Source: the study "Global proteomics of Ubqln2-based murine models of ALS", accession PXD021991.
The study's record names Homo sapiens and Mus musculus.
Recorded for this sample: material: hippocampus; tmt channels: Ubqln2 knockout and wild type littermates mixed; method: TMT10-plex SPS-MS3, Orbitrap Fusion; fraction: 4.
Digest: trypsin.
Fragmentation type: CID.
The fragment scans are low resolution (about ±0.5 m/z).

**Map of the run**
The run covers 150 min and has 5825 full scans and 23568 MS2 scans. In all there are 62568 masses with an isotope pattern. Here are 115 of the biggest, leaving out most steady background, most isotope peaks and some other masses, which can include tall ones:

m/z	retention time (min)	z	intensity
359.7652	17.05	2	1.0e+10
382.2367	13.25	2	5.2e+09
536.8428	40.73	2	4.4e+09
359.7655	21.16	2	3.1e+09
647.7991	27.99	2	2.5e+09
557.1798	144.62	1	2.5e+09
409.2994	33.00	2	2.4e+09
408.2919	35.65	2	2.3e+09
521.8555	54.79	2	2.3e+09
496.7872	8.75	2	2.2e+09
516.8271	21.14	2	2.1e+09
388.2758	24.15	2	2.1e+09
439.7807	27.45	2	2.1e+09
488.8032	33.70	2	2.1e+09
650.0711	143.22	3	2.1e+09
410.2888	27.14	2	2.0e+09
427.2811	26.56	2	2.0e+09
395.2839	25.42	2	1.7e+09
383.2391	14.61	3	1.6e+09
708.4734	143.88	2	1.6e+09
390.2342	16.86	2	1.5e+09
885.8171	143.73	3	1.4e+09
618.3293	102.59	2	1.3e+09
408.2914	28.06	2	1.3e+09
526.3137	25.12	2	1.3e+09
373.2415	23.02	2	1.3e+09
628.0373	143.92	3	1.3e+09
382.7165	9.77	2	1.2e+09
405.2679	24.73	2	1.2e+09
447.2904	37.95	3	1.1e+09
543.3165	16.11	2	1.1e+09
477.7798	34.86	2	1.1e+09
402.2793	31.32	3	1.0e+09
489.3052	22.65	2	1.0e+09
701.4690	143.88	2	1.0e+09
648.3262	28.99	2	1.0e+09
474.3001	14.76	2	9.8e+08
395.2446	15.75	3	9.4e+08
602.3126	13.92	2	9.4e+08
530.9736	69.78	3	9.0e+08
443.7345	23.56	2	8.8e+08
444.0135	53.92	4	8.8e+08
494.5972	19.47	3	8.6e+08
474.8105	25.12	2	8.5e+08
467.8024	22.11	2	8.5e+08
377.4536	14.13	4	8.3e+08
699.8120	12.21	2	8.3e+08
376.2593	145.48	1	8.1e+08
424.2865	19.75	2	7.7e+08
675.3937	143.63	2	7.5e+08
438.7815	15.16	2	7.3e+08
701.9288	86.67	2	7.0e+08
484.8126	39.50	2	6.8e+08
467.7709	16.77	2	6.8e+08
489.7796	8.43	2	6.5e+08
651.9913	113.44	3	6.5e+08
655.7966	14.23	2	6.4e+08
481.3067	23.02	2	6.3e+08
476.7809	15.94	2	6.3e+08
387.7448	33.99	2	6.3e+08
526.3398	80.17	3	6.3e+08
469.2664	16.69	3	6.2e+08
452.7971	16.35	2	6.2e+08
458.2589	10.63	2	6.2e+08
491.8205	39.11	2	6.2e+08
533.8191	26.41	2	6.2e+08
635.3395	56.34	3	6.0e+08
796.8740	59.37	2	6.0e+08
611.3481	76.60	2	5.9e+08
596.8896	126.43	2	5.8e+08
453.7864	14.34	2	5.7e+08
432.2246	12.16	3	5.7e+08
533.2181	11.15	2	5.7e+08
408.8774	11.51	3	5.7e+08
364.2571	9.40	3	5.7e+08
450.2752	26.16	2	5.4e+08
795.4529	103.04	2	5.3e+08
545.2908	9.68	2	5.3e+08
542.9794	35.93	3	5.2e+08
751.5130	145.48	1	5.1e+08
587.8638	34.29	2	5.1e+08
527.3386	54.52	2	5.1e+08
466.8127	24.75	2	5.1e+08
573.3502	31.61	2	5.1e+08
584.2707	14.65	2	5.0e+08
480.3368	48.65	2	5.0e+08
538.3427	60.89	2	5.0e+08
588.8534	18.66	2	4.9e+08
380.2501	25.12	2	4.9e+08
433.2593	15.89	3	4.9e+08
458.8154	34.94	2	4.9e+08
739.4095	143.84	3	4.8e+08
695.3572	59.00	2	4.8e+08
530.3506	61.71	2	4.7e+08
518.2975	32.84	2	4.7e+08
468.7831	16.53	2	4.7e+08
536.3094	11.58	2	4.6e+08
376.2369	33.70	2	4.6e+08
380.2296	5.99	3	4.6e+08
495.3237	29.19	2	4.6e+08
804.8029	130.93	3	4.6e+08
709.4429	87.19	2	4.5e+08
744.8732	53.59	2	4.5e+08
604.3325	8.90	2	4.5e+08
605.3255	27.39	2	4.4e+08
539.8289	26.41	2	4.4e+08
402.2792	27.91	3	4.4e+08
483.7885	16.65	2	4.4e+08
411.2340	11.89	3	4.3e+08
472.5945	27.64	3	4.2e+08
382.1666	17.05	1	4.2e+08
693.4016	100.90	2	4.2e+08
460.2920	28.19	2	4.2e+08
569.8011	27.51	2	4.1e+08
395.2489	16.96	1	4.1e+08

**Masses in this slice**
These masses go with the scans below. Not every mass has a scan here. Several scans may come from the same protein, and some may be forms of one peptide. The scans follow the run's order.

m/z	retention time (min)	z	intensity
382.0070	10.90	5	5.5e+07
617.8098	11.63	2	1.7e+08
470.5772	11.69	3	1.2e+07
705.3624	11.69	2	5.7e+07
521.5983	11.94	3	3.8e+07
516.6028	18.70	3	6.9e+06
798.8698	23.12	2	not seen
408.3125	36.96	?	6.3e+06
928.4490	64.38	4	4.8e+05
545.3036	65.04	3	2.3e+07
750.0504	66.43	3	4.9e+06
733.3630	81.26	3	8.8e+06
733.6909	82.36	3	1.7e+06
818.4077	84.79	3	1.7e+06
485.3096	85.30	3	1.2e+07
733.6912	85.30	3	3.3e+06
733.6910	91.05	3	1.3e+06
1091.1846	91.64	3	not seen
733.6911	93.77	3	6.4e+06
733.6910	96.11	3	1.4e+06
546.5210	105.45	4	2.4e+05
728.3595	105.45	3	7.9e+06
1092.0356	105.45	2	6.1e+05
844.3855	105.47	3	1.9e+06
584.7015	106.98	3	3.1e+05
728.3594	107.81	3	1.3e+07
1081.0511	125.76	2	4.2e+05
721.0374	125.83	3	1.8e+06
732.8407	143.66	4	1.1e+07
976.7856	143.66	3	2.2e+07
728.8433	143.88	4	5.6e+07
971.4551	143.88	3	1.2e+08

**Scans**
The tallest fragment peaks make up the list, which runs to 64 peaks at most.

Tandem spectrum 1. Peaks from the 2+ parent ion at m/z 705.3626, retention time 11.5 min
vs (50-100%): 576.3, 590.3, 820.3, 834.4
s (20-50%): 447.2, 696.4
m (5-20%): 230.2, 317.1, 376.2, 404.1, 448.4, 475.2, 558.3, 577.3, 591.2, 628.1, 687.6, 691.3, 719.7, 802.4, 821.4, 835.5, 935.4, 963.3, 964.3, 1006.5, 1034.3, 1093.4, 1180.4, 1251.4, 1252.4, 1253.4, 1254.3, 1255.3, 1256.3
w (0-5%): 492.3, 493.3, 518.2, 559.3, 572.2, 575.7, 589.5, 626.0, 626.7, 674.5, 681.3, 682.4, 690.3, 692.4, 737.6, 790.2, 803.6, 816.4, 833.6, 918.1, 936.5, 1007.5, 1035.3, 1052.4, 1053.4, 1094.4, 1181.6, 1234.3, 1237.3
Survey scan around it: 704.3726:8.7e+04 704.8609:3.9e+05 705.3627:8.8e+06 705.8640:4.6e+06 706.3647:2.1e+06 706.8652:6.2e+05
Match: (tmt)-SSAN(deam)EDEAK(tmt)
Confidence: confident
Competing matches: none
Fragment matches: {"317.1": "b1", "376.2": "y1 or a2", "404.1": "b2", "447.2": "a3 or y2", "475.2": "b3", "558.3": "y3-H2O", "572.2": "b4-H2O", "576.3": "y3", "577.3": "y3 13C", "590.3": "b4", "591.2": "b4 13C", "691.3": "y4", "692.4": "y4 13C", "696.4": "precursor-H2O^2", "802.4": "y5-H2O", "816.4": "b6-H2O", "820.3": "y5", "821.4": "y5 13C", "834.4": "b6", "835.5": "b6 13C", "935.4": "y6", "936.5": "y6 13C", "963.3": "b7", "964.3": "b7 13C", "1006.5": "y7", "1007.5": "y7 13C", "1034.3": "b8", "1035.3": "b8 13C", "1093.4": "y8", "1094.4": "y8 13C"}

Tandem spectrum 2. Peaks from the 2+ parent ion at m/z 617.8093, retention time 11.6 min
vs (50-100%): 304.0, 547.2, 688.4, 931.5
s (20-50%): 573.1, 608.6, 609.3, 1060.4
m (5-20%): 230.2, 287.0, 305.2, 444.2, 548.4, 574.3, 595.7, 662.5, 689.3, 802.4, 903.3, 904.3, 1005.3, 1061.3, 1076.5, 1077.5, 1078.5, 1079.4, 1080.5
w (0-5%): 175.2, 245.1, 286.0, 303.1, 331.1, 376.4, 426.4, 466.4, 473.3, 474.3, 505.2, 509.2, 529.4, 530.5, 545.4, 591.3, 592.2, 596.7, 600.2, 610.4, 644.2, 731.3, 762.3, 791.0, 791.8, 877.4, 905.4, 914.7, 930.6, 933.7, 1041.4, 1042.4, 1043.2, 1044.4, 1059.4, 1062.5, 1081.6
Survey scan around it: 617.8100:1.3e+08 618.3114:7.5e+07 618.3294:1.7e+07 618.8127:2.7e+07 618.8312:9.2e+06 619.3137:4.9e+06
Match: (tmt)-TLEDNEER
Confidence: confident
Competing matches: none
Fragment matches: {"175.2": "y1", "286.0": "y2-H2O", "287.0": "y2-NH3", "303.1": "a1", "304.0": "y2", "331.1": "b1", "426.4": "b2-H2O", "444.2": "b2", "545.4": "a3", "547.2": "y4", "548.4": "y4 13C", "573.1": "b3", "608.6": "precursor-H2O^2", "644.2": "y5-H2O", "662.5": "y5", "688.4": "b4", "689.3": "b4 13C", "802.4": "b5", "903.3": "a6", "904.3": "y7", "905.4": "y7 13C", "931.5": "b6", "1042.4": "b7-H2O", "1060.4": "b7", "1061.3": "b7 13C"}

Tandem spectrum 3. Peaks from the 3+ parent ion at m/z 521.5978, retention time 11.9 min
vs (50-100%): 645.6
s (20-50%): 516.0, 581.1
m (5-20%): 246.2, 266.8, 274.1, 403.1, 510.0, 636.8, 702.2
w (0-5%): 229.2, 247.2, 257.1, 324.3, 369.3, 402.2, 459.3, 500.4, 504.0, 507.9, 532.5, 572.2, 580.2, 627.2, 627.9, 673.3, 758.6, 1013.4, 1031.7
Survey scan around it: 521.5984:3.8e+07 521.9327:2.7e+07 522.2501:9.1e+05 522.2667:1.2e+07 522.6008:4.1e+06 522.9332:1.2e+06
Match: C(cam)LEENNGVDK(tmt)R
Confidence: leaning
Competing matches: C(cam)IEENNGVDK(tmt)R, doubtful
I/L variants: identical fragment masses.
Fragment matches for the leading candidate: {"246.2": "a2", "266.8": "y2^2 or b4^2", "274.1": "b2", "402.2": "y5^2", "403.1": "b3", "532.5": "y2", "581.1": "y8^2", "636.8": "y9-H2O^2 or y9-NH3^2", "645.6": "y9^2", "702.2": "y10^2"}

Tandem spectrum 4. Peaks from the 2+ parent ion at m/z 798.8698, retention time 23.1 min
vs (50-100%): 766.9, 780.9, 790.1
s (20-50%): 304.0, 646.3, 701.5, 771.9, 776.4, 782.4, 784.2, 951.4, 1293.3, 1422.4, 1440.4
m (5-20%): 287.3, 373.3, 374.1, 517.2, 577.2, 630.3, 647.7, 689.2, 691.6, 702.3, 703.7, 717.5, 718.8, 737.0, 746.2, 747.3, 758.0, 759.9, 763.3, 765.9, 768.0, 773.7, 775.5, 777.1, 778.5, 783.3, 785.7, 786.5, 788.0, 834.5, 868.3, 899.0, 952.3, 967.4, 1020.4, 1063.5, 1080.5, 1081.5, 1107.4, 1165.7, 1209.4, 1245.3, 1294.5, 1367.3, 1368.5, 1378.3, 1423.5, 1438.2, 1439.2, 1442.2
Match: (tmt)-GTEETSWSGEER
Confidence: confident
Competing matches: none
Fragment matches: {"287.3": "b1", "304.0": "y2", "517.2": "b3", "577.2": "y5", "646.3": "b4", "747.3": "b5", "763.3": "y6", "790.1": "precursor-H2O^2", "834.5": "b6", "951.4": "y8", "952.3": "y8 13C", "1020.4": "b7", "1080.5": "y9", "1107.4": "b8", "1209.4": "y10", "1293.3": "b10", "1294.5": "b10 13C"}

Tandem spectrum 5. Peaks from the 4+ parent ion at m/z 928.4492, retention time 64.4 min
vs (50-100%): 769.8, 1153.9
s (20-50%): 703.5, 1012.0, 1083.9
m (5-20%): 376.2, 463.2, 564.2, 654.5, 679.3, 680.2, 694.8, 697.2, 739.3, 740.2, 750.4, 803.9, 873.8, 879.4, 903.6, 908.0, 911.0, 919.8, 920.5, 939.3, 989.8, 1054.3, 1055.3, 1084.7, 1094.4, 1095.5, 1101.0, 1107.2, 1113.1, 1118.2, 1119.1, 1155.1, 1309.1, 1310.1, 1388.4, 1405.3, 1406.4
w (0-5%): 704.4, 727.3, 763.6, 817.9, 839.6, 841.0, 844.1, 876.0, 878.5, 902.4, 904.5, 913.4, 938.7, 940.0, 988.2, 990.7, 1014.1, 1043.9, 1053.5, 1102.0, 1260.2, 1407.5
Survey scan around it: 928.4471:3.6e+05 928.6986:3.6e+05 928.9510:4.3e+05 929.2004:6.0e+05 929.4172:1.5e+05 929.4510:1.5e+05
Match: (tmt)-ATEAAPQPHEASGEAEATEQAPDVSEQADTSK(tmt)
Confidence: confident
Competing matches: none
Fragment matches: {"376.2": "y1", "463.2": "y2", "564.2": "y3", "679.3": "y4", "703.5": "y11^2", "739.3": "b13^2 or y12^2", "750.4": "y5", "878.5": "y6", "903.6": "b16^2", "939.3": "b17^2", "989.8": "b18^2", "1053.5": "y18^2", "1094.4": "y8", "1118.2": "y19^2 or b20^2", "1153.9": "b21^2", "1309.1": "b24^2"}

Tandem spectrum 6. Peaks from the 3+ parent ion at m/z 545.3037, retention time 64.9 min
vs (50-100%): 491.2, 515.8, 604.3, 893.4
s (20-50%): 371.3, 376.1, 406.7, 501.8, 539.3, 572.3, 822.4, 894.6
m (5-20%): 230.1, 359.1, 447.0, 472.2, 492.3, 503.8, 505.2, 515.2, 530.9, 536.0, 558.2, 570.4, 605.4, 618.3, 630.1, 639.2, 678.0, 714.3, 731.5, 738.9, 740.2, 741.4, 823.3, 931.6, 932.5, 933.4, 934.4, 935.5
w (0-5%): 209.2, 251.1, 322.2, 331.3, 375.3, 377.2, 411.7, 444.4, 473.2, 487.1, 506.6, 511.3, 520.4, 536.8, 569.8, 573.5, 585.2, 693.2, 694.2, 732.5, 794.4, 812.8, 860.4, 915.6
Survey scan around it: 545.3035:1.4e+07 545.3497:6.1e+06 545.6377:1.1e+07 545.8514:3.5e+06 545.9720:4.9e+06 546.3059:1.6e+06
Match: (tmt)-GTTGFEAHIDK(tmt)
Confidence: confident
Competing matches: none
Fragment matches: {"371.3": "y4^2", "376.1": "y1", "377.2": "y1 13C", "406.7": "y5^2", "411.7": "b6^2", "491.2": "y2", "492.3": "y2 13C", "515.8": "b8^2", "539.3": "precursor-H2O^3", "572.3": "b9^2", "604.3": "y3", "605.4": "y3 13C", "630.1": "b10^2", "693.2": "b5", "694.2": "b5 13C", "741.4": "y4", "822.4": "b6", "823.3": "b6 13C", "893.4": "b7"}

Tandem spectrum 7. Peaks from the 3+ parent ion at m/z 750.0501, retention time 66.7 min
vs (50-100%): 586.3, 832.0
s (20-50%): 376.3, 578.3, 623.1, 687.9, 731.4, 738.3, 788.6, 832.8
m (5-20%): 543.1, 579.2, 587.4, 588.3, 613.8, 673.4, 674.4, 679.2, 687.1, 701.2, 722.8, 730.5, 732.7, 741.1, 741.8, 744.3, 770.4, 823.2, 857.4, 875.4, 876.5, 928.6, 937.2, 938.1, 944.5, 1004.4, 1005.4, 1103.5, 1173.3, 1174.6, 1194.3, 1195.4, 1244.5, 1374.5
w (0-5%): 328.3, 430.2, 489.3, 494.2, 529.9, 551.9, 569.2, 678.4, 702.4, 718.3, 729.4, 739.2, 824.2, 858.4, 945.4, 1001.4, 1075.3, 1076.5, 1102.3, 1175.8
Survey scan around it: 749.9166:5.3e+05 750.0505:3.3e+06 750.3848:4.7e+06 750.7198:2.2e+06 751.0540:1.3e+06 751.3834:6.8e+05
Match: (tmt)-DEVQNEGTAAESDSPLK(tmt)
Confidence: confident
Competing matches: none
Fragment matches: {"376.3": "y1", "489.3": "y2", "551.9": "b8^2", "578.3": "b9-H2O^2", "586.3": "y3", "613.8": "b10-H2O^2", "623.1": "b10^2", "673.4": "y4", "674.4": "y4 13C", "678.4": "b11-H2O^2", "687.1": "b11^2", "701.2": "b4", "702.4": "b4 13C", "730.5": "b12^2", "744.3": "precursor-H2O^3", "770.4": "y5-H2O", "788.6": "b13^2 or y5", "823.2": "b14-H2O^2 or b14-NH3^2", "832.0": "b14^2", "857.4": "y6-H2O", "875.4": "y6", "876.5": "y6 13C", "937.2": "b16^2", "944.5": "b6", "945.4": "b6 13C", "1001.4": "b7", "1004.4": "y7", "1075.3": "y8", "1102.3": "b8", "1173.3": "b9", "1244.5": "b10"}

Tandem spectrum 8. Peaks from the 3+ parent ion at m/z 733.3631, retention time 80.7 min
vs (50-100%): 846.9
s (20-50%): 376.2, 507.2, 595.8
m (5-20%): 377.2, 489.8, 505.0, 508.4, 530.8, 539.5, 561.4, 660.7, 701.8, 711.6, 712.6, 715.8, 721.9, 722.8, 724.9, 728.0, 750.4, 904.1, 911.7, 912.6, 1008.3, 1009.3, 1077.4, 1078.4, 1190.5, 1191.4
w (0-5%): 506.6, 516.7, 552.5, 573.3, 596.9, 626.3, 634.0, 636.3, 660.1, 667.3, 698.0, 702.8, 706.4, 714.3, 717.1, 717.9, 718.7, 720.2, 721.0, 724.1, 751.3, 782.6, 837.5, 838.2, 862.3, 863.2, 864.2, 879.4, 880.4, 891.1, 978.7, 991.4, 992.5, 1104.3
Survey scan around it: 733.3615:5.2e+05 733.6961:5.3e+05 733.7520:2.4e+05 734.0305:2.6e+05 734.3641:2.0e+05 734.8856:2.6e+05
Match: (tmt)-DVEM(ox)GNSVIEENEMK(tmt)
Confidence: confident
Competing matches: none
Fragment matches: {"376.2": "y1", "489.8": "b7^2", "507.2": "y2", "508.4": "y2 13C", "539.5": "b8^2", "561.4": "y7^2", "573.3": "b3", "595.8": "b9^2", "636.3": "y3", "660.7": "b10^2", "715.8": "b11-H2O^2", "720.2": "b4", "724.9": "b11^2", "750.4": "y4", "751.3": "y4 13C", "879.4": "y5", "880.4": "y5 13C", "991.4": "y6-NH3", "992.5": "y6-NH3 13C", "1077.4": "b8", "1190.5": "b9", "1191.4": "b9 13C"}

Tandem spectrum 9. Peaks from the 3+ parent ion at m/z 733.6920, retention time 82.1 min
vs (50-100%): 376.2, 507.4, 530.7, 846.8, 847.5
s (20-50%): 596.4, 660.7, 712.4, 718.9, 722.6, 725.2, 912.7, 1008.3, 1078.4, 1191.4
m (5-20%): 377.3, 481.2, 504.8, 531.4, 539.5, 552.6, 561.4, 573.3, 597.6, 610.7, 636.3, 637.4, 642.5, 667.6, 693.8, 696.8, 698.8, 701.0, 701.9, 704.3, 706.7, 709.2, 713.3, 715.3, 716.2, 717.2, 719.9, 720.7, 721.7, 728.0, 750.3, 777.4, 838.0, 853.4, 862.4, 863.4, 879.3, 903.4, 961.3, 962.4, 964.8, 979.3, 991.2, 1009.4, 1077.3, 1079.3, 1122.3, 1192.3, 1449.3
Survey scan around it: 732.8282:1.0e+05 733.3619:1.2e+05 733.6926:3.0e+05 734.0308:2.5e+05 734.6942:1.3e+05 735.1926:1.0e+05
Compared with scan 8, this peptide measures about 0.99 Da heavier. Shared peaks include scan 8's b10^2, b11^2, y1, y2, y3, y4, y5 and y7^2.
Match: (tmt)-DVEM(ox)GN(deam)SVIEENEMK(tmt)
Confidence: fairly confident
Competing matches: none
Fragment matches: {"376.2": "y1", "377.3": "y1 13C", "481.2": "b7-H2O^2", "504.8": "y6^2", "507.4": "y2", "530.7": "b8-H2O^2", "539.5": "b8^2", "561.4": "y7^2", "573.3": "b3", "596.4": "b9^2", "610.7": "y8^2", "636.3": "y3", "637.4": "y3 13C", "660.7": "b10^2", "716.2": "b11-H2O^2", "725.2": "b11^2", "728.0": "precursor-H2O^3", "750.3": "y4", "777.4": "b5", "838.0": "b13-H2O^2", "846.8": "b13^2", "879.3": "y5", "903.4": "b14-H2O^2", "912.7": "b14^2", "961.3": "b7-H2O", "979.3": "b7", "1008.3": "y6", "1009.4": "y6 13C", "1078.4": "b8", "1079.3": "b8 13C", "1191.4": "b9", "1192.3": "b9 13C"}

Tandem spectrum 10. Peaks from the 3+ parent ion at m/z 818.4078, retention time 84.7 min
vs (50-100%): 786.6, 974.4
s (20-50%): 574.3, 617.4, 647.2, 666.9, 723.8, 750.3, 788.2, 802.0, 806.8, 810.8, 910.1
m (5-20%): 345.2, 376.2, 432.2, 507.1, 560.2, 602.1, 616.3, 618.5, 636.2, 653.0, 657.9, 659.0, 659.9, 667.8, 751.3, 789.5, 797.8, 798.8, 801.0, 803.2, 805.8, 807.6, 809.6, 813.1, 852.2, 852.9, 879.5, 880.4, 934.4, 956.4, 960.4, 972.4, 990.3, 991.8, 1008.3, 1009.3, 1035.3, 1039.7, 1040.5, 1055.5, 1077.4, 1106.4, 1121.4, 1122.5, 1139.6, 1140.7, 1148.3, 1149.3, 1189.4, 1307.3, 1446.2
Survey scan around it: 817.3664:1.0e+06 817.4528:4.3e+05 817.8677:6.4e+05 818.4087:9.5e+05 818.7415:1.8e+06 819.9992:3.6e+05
Compared with scan 9, this peptide measures about 254.15 Da heavier. Shared peaks include scan 9's y1, y2, y3, y4, y5 and y6. Moved by the same mass, divided by the ion's charge: scan 9's b8^2 to 666.9 (b10^2 here), b9^2 to 723.8 (b11^2 here), b10^2 to 788.2 (b12^2 here), b11^2 to 852.2 (b13^2 here), b14^2 to 1039.7 (b16^2 here).
Match: (tmt)-N(deam)RDVEMGNSVIEENEMK(tmt)
Confidence: leaning
Competing matches: none
Fragment matches: {"345.2": "b1", "376.2": "y1", "507.1": "y2", "616.3": "b3", "617.4": "b9^2", "636.2": "y3", "657.9": "b10-H2O^2", "666.9": "b10^2", "723.8": "b11^2", "750.3": "y4", "751.3": "y4 13C", "788.2": "b12^2", "805.8": "y12^2", "852.2": "b13^2", "879.5": "y5", "880.4": "y5 13C", "974.4": "b15^2", "990.3": "y6-H2O", "1008.3": "y6", "1009.3": "y6 13C", "1039.7": "b16^2", "1121.4": "y7"}

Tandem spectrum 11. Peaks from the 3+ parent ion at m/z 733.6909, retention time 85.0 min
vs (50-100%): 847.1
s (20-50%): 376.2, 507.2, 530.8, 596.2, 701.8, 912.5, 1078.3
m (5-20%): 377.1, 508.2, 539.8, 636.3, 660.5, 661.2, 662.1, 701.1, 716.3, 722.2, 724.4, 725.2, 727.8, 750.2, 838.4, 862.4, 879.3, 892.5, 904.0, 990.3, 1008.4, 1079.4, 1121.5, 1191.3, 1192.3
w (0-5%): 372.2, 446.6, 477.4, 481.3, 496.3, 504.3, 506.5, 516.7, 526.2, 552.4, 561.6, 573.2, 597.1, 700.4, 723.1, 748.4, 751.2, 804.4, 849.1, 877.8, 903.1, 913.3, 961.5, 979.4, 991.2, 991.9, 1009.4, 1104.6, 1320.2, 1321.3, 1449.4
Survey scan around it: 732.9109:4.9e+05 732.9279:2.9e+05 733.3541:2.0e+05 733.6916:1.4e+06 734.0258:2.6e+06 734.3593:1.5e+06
Same precursor as scan 9, but 3 min later. Recurring here: that scan's b13^2, b14^2, y1, y2, y3, y4, y5 and y6.
Match: (tmt)-DVEM(ox)GN(deam)SVIEENEMK(tmt)
Confidence: fairly confident
Competing matches: none
Fragment matches: {"376.2": "y1", "377.1": "y1 13C", "507.2": "y2", "508.2": "y2 13C", "530.8": "b8-H2O^2", "539.8": "b8^2", "573.2": "b3", "596.2": "b9^2", "636.3": "y3", "716.3": "b11-H2O^2", "725.2": "b11^2", "750.2": "y4", "751.2": "y4 13C", "847.1": "b13^2", "862.4": "y5-NH3", "879.3": "y5", "912.5": "b14^2", "979.4": "b7", "990.3": "y6-H2O", "991.2": "y6-H2O 13C", "1008.4": "y6", "1009.4": "y6 13C", "1078.3": "b8", "1079.4": "b8 13C", "1121.5": "y7", "1191.3": "b9", "1192.3": "b9 13C"}

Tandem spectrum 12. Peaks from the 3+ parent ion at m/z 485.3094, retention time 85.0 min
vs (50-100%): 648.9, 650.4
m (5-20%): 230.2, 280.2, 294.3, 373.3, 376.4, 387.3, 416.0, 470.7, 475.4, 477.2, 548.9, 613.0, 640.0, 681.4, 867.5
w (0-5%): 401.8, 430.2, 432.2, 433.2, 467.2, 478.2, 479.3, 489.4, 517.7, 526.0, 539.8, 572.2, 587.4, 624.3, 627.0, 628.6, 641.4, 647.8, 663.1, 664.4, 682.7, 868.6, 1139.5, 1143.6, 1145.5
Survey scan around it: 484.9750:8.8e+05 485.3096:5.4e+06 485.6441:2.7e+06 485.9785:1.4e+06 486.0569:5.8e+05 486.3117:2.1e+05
Match: no confident match

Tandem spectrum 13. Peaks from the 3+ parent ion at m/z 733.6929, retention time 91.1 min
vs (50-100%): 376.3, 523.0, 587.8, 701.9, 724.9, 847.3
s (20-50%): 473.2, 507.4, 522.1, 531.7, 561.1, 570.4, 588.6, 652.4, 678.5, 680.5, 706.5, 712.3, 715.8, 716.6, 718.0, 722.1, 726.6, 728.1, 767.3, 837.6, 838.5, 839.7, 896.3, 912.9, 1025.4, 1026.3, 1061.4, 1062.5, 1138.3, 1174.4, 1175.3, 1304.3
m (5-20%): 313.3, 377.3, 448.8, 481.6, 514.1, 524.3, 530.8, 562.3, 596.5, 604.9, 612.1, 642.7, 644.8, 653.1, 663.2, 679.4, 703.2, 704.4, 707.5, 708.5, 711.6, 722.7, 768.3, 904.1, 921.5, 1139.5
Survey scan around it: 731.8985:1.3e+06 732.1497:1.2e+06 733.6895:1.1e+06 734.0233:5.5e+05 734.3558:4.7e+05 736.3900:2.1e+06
Match: (tmt)-DVEMGNSVIEEN(deam)EM(ox)K(tmt)
Confidence: fairly confident
Competing matches: none
Fragment matches: {"376.3": "y1", "377.3": "y1 13C", "448.8": "y5^2", "481.6": "b7^2", "522.1": "b8-H2O^2", "523.0": "y2", "531.7": "b8^2", "587.8": "b9^2", "652.4": "y3 or b10^2", "663.2": "y9^2", "704.4": "b4", "716.6": "b11^2", "767.3": "y4", "896.3": "y5", "1025.4": "y6", "1061.4": "b8", "1138.3": "y7", "1139.5": "y7 13C", "1174.4": "b9"}

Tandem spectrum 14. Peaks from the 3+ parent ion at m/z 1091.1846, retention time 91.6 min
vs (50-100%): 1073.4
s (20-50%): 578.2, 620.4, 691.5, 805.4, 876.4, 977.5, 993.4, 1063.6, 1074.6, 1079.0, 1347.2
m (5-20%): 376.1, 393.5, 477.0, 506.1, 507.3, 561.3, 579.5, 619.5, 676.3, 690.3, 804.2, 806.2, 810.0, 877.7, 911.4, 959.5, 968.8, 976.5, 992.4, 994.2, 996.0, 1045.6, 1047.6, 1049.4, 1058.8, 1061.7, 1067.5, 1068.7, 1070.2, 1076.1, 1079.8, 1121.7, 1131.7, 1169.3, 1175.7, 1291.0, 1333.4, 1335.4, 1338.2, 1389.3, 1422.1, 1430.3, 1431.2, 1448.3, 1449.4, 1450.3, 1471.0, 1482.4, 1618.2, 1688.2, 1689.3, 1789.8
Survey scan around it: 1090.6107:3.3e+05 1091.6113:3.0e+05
Match: (tmt)-TTDEGTSNNGENPAATMTEQGEDITTK(tmt) as its M+1 isotope
Confidence: confident
Competing matches: none
Fragment matches: {"376.1": "y1", "578.2": "y3", "676.3": "b4", "691.5": "y4", "911.4": "y15^2", "959.5": "y16-H2O^2", "968.8": "y16^2", "992.4": "y7", "1061.7": "y18^2", "1076.1": "b19^2", "1175.7": "y20^2", "1291.0": "b23^2", "1335.4": "b11", "1338.2": "b24-H2O^2", "1347.2": "b24^2", "1448.3": "b26^2", "1449.4": "b12", "1450.3": "b12 13C", "1471.0": "y26^2", "1789.8": "b16"}

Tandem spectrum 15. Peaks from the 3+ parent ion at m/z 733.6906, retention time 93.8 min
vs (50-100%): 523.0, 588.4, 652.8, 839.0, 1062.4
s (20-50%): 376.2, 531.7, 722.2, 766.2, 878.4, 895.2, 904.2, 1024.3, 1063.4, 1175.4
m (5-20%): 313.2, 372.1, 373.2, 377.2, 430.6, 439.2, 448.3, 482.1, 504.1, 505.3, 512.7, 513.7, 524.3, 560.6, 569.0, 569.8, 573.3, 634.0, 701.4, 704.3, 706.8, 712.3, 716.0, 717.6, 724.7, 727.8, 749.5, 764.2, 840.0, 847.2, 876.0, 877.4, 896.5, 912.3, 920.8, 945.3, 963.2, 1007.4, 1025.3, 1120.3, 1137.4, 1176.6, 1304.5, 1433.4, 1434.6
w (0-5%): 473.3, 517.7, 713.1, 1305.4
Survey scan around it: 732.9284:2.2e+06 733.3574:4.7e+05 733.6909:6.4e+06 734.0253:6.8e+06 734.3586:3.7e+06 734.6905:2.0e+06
The same precursor as scan 11, but 9 min later. A modification may sit on another residue here, which would move the fragments between the two sites. The peaks in common include that scan's b3, b14^2 and y1.
Match: (tmt)-DVEMGN(deam)SVIEENEM(ox)K(tmt)
Confidence: fairly confident
Competing matches: none
Fragment matches: {"376.2": "y1", "377.2": "y1 13C", "448.3": "y5^2", "473.3": "b7-H2O^2", "482.1": "b7^2", "512.7": "y6^2", "523.0": "y2", "531.7": "b8^2", "569.0": "y7^2", "573.3": "b3", "588.4": "b9^2", "652.8": "b10^2", "704.3": "b4", "717.6": "b11^2", "727.8": "precursor-H2O^3", "766.2": "y4", "839.0": "b13^2", "877.4": "y5-H2O", "878.4": "y13^2", "895.2": "y5", "912.3": "b14^2", "945.3": "b7-H2O", "963.2": "b7", "1007.4": "y6-NH3", "1024.3": "y6", "1025.3": "y6 13C", "1062.4": "b8", "1063.4": "b8 13C", "1137.4": "y7", "1175.4": "b9", "1304.5": "b10", "1305.4": "b10 13C", "1433.4": "b11"}

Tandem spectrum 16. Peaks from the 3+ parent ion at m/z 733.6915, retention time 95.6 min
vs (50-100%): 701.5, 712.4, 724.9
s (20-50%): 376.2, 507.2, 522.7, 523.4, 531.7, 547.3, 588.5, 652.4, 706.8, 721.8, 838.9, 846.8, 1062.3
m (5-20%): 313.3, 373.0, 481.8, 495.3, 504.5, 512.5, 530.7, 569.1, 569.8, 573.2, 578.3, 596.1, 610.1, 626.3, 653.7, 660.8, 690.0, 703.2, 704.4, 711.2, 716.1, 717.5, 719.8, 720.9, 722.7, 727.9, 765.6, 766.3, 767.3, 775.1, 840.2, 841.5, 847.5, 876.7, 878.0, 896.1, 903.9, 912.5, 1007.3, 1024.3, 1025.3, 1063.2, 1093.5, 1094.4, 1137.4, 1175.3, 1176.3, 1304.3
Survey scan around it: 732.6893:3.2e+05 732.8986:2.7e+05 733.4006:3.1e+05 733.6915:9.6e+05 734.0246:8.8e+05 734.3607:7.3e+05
Same precursor as scan 9, but 13 min later. A modification may sit on another residue here, which would move the fragments between the two sites. Shared peaks include scan 9's b3, b14^2 and y1.
Match: (tmt)-DVEMGN(deam)SVIEENEM(ox)K(tmt)
Confidence: fairly confident
Competing matches: none
Fragment matches: {"376.2": "y1", "522.7": "b8-H2O^2", "523.4": "y2", "531.7": "b8^2", "569.1": "y7^2", "573.2": "b3", "588.5": "b9^2", "652.4": "y3", "704.4": "b4", "717.5": "b11^2", "719.8": "y10^2", "727.9": "precursor-H2O^3", "766.3": "y4", "767.3": "y4 13C", "838.9": "b13^2", "912.5": "b14^2", "1024.3": "y6", "1025.3": "y6 13C", "1062.3": "b8", "1063.2": "b8 13C", "1137.4": "y7", "1175.3": "b9", "1176.3": "b9 13C"}

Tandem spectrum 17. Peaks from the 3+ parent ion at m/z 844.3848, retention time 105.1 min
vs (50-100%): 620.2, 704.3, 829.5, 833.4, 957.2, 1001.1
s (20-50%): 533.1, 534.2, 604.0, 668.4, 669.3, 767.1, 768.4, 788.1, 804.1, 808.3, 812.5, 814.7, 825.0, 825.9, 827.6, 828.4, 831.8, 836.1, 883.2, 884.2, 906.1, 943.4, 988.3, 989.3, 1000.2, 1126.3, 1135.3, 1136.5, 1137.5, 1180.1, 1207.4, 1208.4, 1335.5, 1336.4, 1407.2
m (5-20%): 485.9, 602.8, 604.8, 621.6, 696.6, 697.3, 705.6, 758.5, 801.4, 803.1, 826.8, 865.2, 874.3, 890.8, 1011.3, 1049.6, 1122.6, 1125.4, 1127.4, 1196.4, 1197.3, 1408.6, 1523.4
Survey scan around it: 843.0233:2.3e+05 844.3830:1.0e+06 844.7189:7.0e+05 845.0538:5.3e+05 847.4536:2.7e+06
Match: (tmt)-AGITGETEFAEADQDFSDENR
Confidence: fairly confident
Competing matches: none
Fragment matches: {"533.1": "y4", "604.0": "b10^2", "620.2": "y5", "668.4": "b11^2", "704.3": "b12^2", "758.5": "b6", "767.1": "y6", "825.9": "b14^2", "865.2": "y7-NH3", "883.2": "b15^2", "988.3": "b8", "1000.2": "b17^2", "1125.4": "y9", "1135.3": "b9", "1196.4": "y10", "1335.5": "b11"}

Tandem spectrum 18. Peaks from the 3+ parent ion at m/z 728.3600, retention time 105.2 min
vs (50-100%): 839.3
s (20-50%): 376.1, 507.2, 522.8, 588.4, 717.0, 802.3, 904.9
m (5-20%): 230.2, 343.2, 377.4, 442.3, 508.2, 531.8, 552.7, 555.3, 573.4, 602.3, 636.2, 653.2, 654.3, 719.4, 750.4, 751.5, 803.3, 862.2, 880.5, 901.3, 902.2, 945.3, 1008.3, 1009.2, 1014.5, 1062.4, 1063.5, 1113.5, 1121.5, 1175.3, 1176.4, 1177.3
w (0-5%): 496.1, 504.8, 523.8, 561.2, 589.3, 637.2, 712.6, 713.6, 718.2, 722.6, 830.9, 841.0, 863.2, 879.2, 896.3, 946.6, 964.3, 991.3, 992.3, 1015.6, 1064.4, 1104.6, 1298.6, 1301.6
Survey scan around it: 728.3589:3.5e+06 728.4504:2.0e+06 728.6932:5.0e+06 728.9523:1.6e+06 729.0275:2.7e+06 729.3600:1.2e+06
Relative to scan 15, this peptide measures about 15.99 Da lighter. Recurring here: scan 15's b8, b8^2, b9, b9^2, b10^2, b13^2 and y1. Shifted by that mass, divided by the ion's charge: that scan's y2 to 507.2, y4 to 750.4, y5 to 879.2, y6 to 1008.3, y6^2 to 504.8.
Match: (tmt)-DVEMGN(deam)SVIEENEMK(tmt)
Confidence: fairly confident
Competing matches: none
Fragment matches: {"376.1": "y1", "504.8": "y6^2", "507.2": "y2", "508.2": "y2 13C", "522.8": "b8-H2O^2", "531.8": "b8^2", "561.2": "y7^2", "588.4": "b9^2", "636.2": "y3", "637.2": "y3 13C", "653.2": "b10^2", "654.3": "y9^2", "717.0": "b11^2", "750.4": "y4", "839.3": "b13^2", "879.2": "y5", "904.9": "b14^2", "945.3": "b7-H2O", "991.3": "y6-NH3", "1008.3": "y6", "1009.2": "y6 13C", "1062.4": "b8", "1063.5": "b8 13C", "1121.5": "y7", "1175.3": "b9"}

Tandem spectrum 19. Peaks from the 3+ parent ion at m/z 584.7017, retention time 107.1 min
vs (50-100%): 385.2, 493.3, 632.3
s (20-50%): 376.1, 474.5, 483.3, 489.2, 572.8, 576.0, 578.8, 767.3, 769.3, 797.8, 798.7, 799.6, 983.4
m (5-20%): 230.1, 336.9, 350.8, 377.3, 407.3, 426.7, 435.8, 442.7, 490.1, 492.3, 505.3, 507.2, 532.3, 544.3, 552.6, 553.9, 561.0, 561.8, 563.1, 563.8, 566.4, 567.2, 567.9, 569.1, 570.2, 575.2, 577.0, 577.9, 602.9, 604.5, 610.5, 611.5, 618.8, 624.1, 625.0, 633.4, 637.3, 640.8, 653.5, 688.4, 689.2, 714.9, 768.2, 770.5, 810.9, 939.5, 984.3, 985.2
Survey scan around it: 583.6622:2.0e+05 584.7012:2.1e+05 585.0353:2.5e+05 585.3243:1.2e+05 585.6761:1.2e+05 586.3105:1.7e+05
Match: (tmt)-K(tmt)ILGDYDIK(tmt)
Confidence: confident
Competing matches: none
Fragment matches: {"350.8": "b2^2", "376.1": "y1", "377.3": "y1 13C", "407.3": "b3^2", "435.8": "b4^2", "489.2": "y2", "490.1": "y2 13C", "493.3": "b5^2", "578.8": "precursor-H2O^3", "632.3": "b7^2", "767.3": "y4", "768.2": "y4 13C", "939.5": "y6"}

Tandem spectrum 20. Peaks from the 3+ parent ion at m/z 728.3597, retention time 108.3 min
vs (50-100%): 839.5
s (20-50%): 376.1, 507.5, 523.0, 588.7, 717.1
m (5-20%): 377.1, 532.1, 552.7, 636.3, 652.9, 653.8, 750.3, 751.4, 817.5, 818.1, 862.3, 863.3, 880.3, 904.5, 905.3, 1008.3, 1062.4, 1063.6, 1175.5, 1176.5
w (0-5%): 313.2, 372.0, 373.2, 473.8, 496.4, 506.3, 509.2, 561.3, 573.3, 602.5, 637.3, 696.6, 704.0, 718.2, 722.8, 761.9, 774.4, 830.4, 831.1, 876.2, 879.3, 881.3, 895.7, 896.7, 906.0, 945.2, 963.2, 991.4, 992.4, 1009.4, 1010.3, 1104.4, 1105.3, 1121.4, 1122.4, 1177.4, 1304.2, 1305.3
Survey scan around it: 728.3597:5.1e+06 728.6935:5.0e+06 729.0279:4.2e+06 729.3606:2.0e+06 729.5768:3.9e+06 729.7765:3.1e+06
Same precursor as scan 18, but 3 min later. The peaks in common include scan 18's y1, y2, y3, y4, y5, y6, y7 and y7^2.
Match: (tmt)-DVEMGN(deam)SVIEENEMK(tmt)
Confidence: fairly confident
Competing matches: none
Fragment matches: {"376.1": "y1", "377.1": "y1 13C", "507.5": "y2", "523.0": "b8-H2O^2", "532.1": "b8^2", "561.3": "y7^2", "573.3": "b3", "588.7": "b9^2", "636.3": "y3", "637.3": "y3 13C", "652.9": "b10^2", "717.1": "b11^2", "750.3": "y4", "751.4": "y4 13C", "774.4": "b12^2", "876.2": "b6", "879.3": "y5", "904.5": "b14^2", "991.4": "y6-NH3", "1008.3": "y6", "1009.4": "y6 13C", "1062.4": "b8", "1121.4": "y7", "1175.5": "b9", "1176.5": "b9 13C"}

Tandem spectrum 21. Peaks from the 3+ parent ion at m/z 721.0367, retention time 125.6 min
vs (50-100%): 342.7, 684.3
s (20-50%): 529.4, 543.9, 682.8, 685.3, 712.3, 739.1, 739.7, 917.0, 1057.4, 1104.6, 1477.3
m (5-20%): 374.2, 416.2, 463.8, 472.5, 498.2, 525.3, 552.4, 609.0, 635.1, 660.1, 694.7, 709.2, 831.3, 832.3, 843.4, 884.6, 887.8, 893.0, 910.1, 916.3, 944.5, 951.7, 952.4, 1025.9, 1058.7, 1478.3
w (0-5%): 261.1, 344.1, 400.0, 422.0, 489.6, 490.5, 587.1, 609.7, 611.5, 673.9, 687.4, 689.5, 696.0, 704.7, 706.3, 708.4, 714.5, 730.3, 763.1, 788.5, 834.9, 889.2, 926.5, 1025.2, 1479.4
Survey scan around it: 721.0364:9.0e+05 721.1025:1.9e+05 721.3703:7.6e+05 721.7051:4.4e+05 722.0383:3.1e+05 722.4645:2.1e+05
Match: (tmt)-VAEGQETC(cam)PYLPPFPAR
Confidence: confident
Competing matches: none
Fragment matches: {"342.7": "y6^2", "400.0": "b2", "472.5": "b7^2 or y8-NH3^2", "529.4": "y9^2 or b3", "543.9": "b8-H2O^2", "587.1": "y5", "660.1": "y11^2", "673.9": "b10-H2O^2", "682.8": "b10^2", "684.3": "y6", "685.3": "y6 13C", "714.5": "b5", "730.3": "b11-H2O^2", "739.7": "b11^2", "843.4": "b6", "910.1": "b14^2", "917.0": "y16^2", "926.5": "b7-H2O", "944.5": "b7", "1057.4": "y9", "1104.6": "b8"}

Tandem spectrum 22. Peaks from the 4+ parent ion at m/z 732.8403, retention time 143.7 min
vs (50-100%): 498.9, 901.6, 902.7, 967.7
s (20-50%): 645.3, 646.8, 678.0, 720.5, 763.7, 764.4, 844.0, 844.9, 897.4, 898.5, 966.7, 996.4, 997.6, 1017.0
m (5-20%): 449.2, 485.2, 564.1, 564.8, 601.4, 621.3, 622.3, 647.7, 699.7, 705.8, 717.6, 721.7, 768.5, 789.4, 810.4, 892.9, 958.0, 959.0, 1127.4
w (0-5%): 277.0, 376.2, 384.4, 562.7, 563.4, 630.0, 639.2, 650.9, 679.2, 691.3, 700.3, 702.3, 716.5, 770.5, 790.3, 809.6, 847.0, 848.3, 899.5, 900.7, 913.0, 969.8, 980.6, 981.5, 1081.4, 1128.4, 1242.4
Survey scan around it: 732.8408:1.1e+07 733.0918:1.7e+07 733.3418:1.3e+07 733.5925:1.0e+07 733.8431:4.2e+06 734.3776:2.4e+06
Match: (tmt)-DYIFEVMDC(cam)SM(ox)PLIGEHQVEDR
Confidence: fairly confident
Competing matches: none
Fragment matches: {"449.2": "b5^2", "485.2": "y8^2", "498.9": "b6^2", "601.4": "y15^3", "621.3": "b3", "645.3": "y16^3", "646.8": "y11^2", "678.0": "y17^3", "720.5": "y12^2", "763.7": "y13^2", "768.5": "b4", "844.0": "y14^2", "897.4": "b5", "898.5": "b5 13C", "901.6": "y15^2", "966.7": "y16^2", "980.6": "b14^2", "996.4": "b6", "997.6": "b6 13C", "1127.4": "b7", "1128.4": "b7 13C", "1242.4": "b8"}

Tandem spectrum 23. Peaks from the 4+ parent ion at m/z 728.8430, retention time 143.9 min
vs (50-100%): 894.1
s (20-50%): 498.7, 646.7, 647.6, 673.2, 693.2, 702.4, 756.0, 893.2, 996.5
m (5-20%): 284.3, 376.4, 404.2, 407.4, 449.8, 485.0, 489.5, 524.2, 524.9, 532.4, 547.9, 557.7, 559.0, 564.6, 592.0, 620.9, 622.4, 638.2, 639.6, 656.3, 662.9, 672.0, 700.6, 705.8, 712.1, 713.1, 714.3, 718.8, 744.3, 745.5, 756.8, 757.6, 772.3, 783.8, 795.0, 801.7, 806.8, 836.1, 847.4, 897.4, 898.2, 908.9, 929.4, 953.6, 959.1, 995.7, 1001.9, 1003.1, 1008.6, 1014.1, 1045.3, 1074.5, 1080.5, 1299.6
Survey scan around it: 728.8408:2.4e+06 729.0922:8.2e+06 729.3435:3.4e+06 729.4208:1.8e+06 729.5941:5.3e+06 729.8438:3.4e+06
Relative to scan 22, the neutral mass is about 15.99 Da lighter. Recurring here: that scan's b5, b6 and y11^2. Moved by the same mass, divided by the ion's charge: that scan's y13^2 to 756.0, y14^2 to 836.1, y16^2 to 959.1.
Match: (tmt)-DYIFEVMDC(cam)SMPLIGEHQVEDR
Confidence: fairly confident
Competing matches: none
Fragment matches: {"646.7": "y11^2", "756.0": "y13^2", "836.1": "y14^2", "897.4": "b5", "898.2": "b5 13C", "959.1": "y16^2", "996.5": "b6", "1008.6": "y17^2"}

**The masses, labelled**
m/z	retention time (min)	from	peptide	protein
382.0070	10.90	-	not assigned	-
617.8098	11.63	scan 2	(tmt)-TLEDNEER	Gad2
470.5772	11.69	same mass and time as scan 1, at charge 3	(tmt)-SSAN(deam)EDEAK(tmt)	Syn2
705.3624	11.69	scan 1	(tmt)-SSAN(deam)EDEAK(tmt)	Syn2
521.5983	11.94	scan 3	C(cam)LEENNGVDK(tmt)R (I or L uncertain)	Slc1a3 (or a close relative)
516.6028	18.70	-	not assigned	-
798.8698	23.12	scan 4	(tmt)-GTEETSWSGEER	Scaf1
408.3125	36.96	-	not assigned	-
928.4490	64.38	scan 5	(tmt)-ATEAAPQPHEASGEAEATEQAPDVSEQADTSK(tmt)	Ccar2
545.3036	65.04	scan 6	(tmt)-GTTGFEAHIDK(tmt)	Gad2
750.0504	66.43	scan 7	(tmt)-DEVQNEGTAAESDSPLK(tmt)	Ccar2
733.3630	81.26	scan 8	(tmt)-DVEM(ox)GNSVIEENEMK(tmt)	Slc1a3
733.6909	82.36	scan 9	(tmt)-DVEM(ox)GN(deam)SVIEENEMK(tmt)	Slc1a3
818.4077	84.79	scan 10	(tmt)-N(deam)RDVEMGNSVIEENEMK(tmt) (uncertain)	Slc1a3, if the peptide is right
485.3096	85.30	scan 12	not assigned	-
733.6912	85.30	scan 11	(tmt)-DVEM(ox)GN(deam)SVIEENEMK(tmt)	Slc1a3
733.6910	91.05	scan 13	(tmt)-DVEMGNSVIEEN(deam)EM(ox)K(tmt)	Slc1a3
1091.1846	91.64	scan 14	(tmt)-TTDEGTSNNGENPAATMTEQGEDITTK(tmt) as its M+1 isotope	Fkbp5
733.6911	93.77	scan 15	(tmt)-DVEMGN(deam)SVIEENEM(ox)K(tmt)	Slc1a3
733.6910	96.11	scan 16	(tmt)-DVEMGN(deam)SVIEENEM(ox)K(tmt)	Slc1a3
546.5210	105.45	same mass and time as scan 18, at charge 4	(tmt)-DVEMGN(deam)SVIEENEMK(tmt)	Slc1a3
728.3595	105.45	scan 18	(tmt)-DVEMGN(deam)SVIEENEMK(tmt)	Slc1a3
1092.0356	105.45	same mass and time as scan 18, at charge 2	(tmt)-DVEMGN(deam)SVIEENEMK(tmt)	Slc1a3
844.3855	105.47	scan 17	(tmt)-AGITGETEFAEADQDFSDENR	Atp9b
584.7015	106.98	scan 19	(tmt)-K(tmt)ILGDYDIK(tmt)	Syn2
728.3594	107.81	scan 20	(tmt)-DVEMGN(deam)SVIEENEMK(tmt)	Slc1a3
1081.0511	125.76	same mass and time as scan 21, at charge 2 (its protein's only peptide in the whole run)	(tmt)-VAEGQETC(cam)PYLPPFPAR	Mrpl38 (rests on one peptide)
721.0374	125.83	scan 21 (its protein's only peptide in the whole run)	(tmt)-VAEGQETC(cam)PYLPPFPAR	Mrpl38 (rests on one peptide)
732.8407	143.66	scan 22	(tmt)-DYIFEVMDC(cam)SM(ox)PLIGEHQVEDR	Syn2
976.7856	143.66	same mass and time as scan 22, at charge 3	(tmt)-DYIFEVMDC(cam)SM(ox)PLIGEHQVEDR	Syn2
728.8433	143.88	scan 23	(tmt)-DYIFEVMDC(cam)SMPLIGEHQVEDR	Syn2
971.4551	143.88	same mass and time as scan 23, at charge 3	(tmt)-DYIFEVMDC(cam)SMPLIGEHQVEDR	Syn2

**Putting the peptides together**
- Scans 1, 19, 22 and 23: 3 peptides of Synapsin-2 (Syn2, Q64332). These scans cover residues 135-143, 383-404 and 561-569 of its 586 residues.
- Scans 2 and 6: 2 peptides of Glutamate decarboxylase 2 (Gad2, P48320). These scans cover residues 463-473 and 515-522 of its 585 residues.
- Scans 3, 8, 9, 11, 13, 15, 16, 18 and 20: 2 peptides of Excitatory amino acid transporter 1 (Slc1a3, P56564). These scans cover residues 375-385 and 506-520 of its 543 residues. 1 of the peptides could also come from a close relative. Scan 10 may belong here too.
- Scans 5 and 7: 2 peptides of Cell cycle and apoptosis regulator protein 2 (Ccar2, Q8VDP4). These scans cover residues 447-478 and 599-615 of its 922 residues.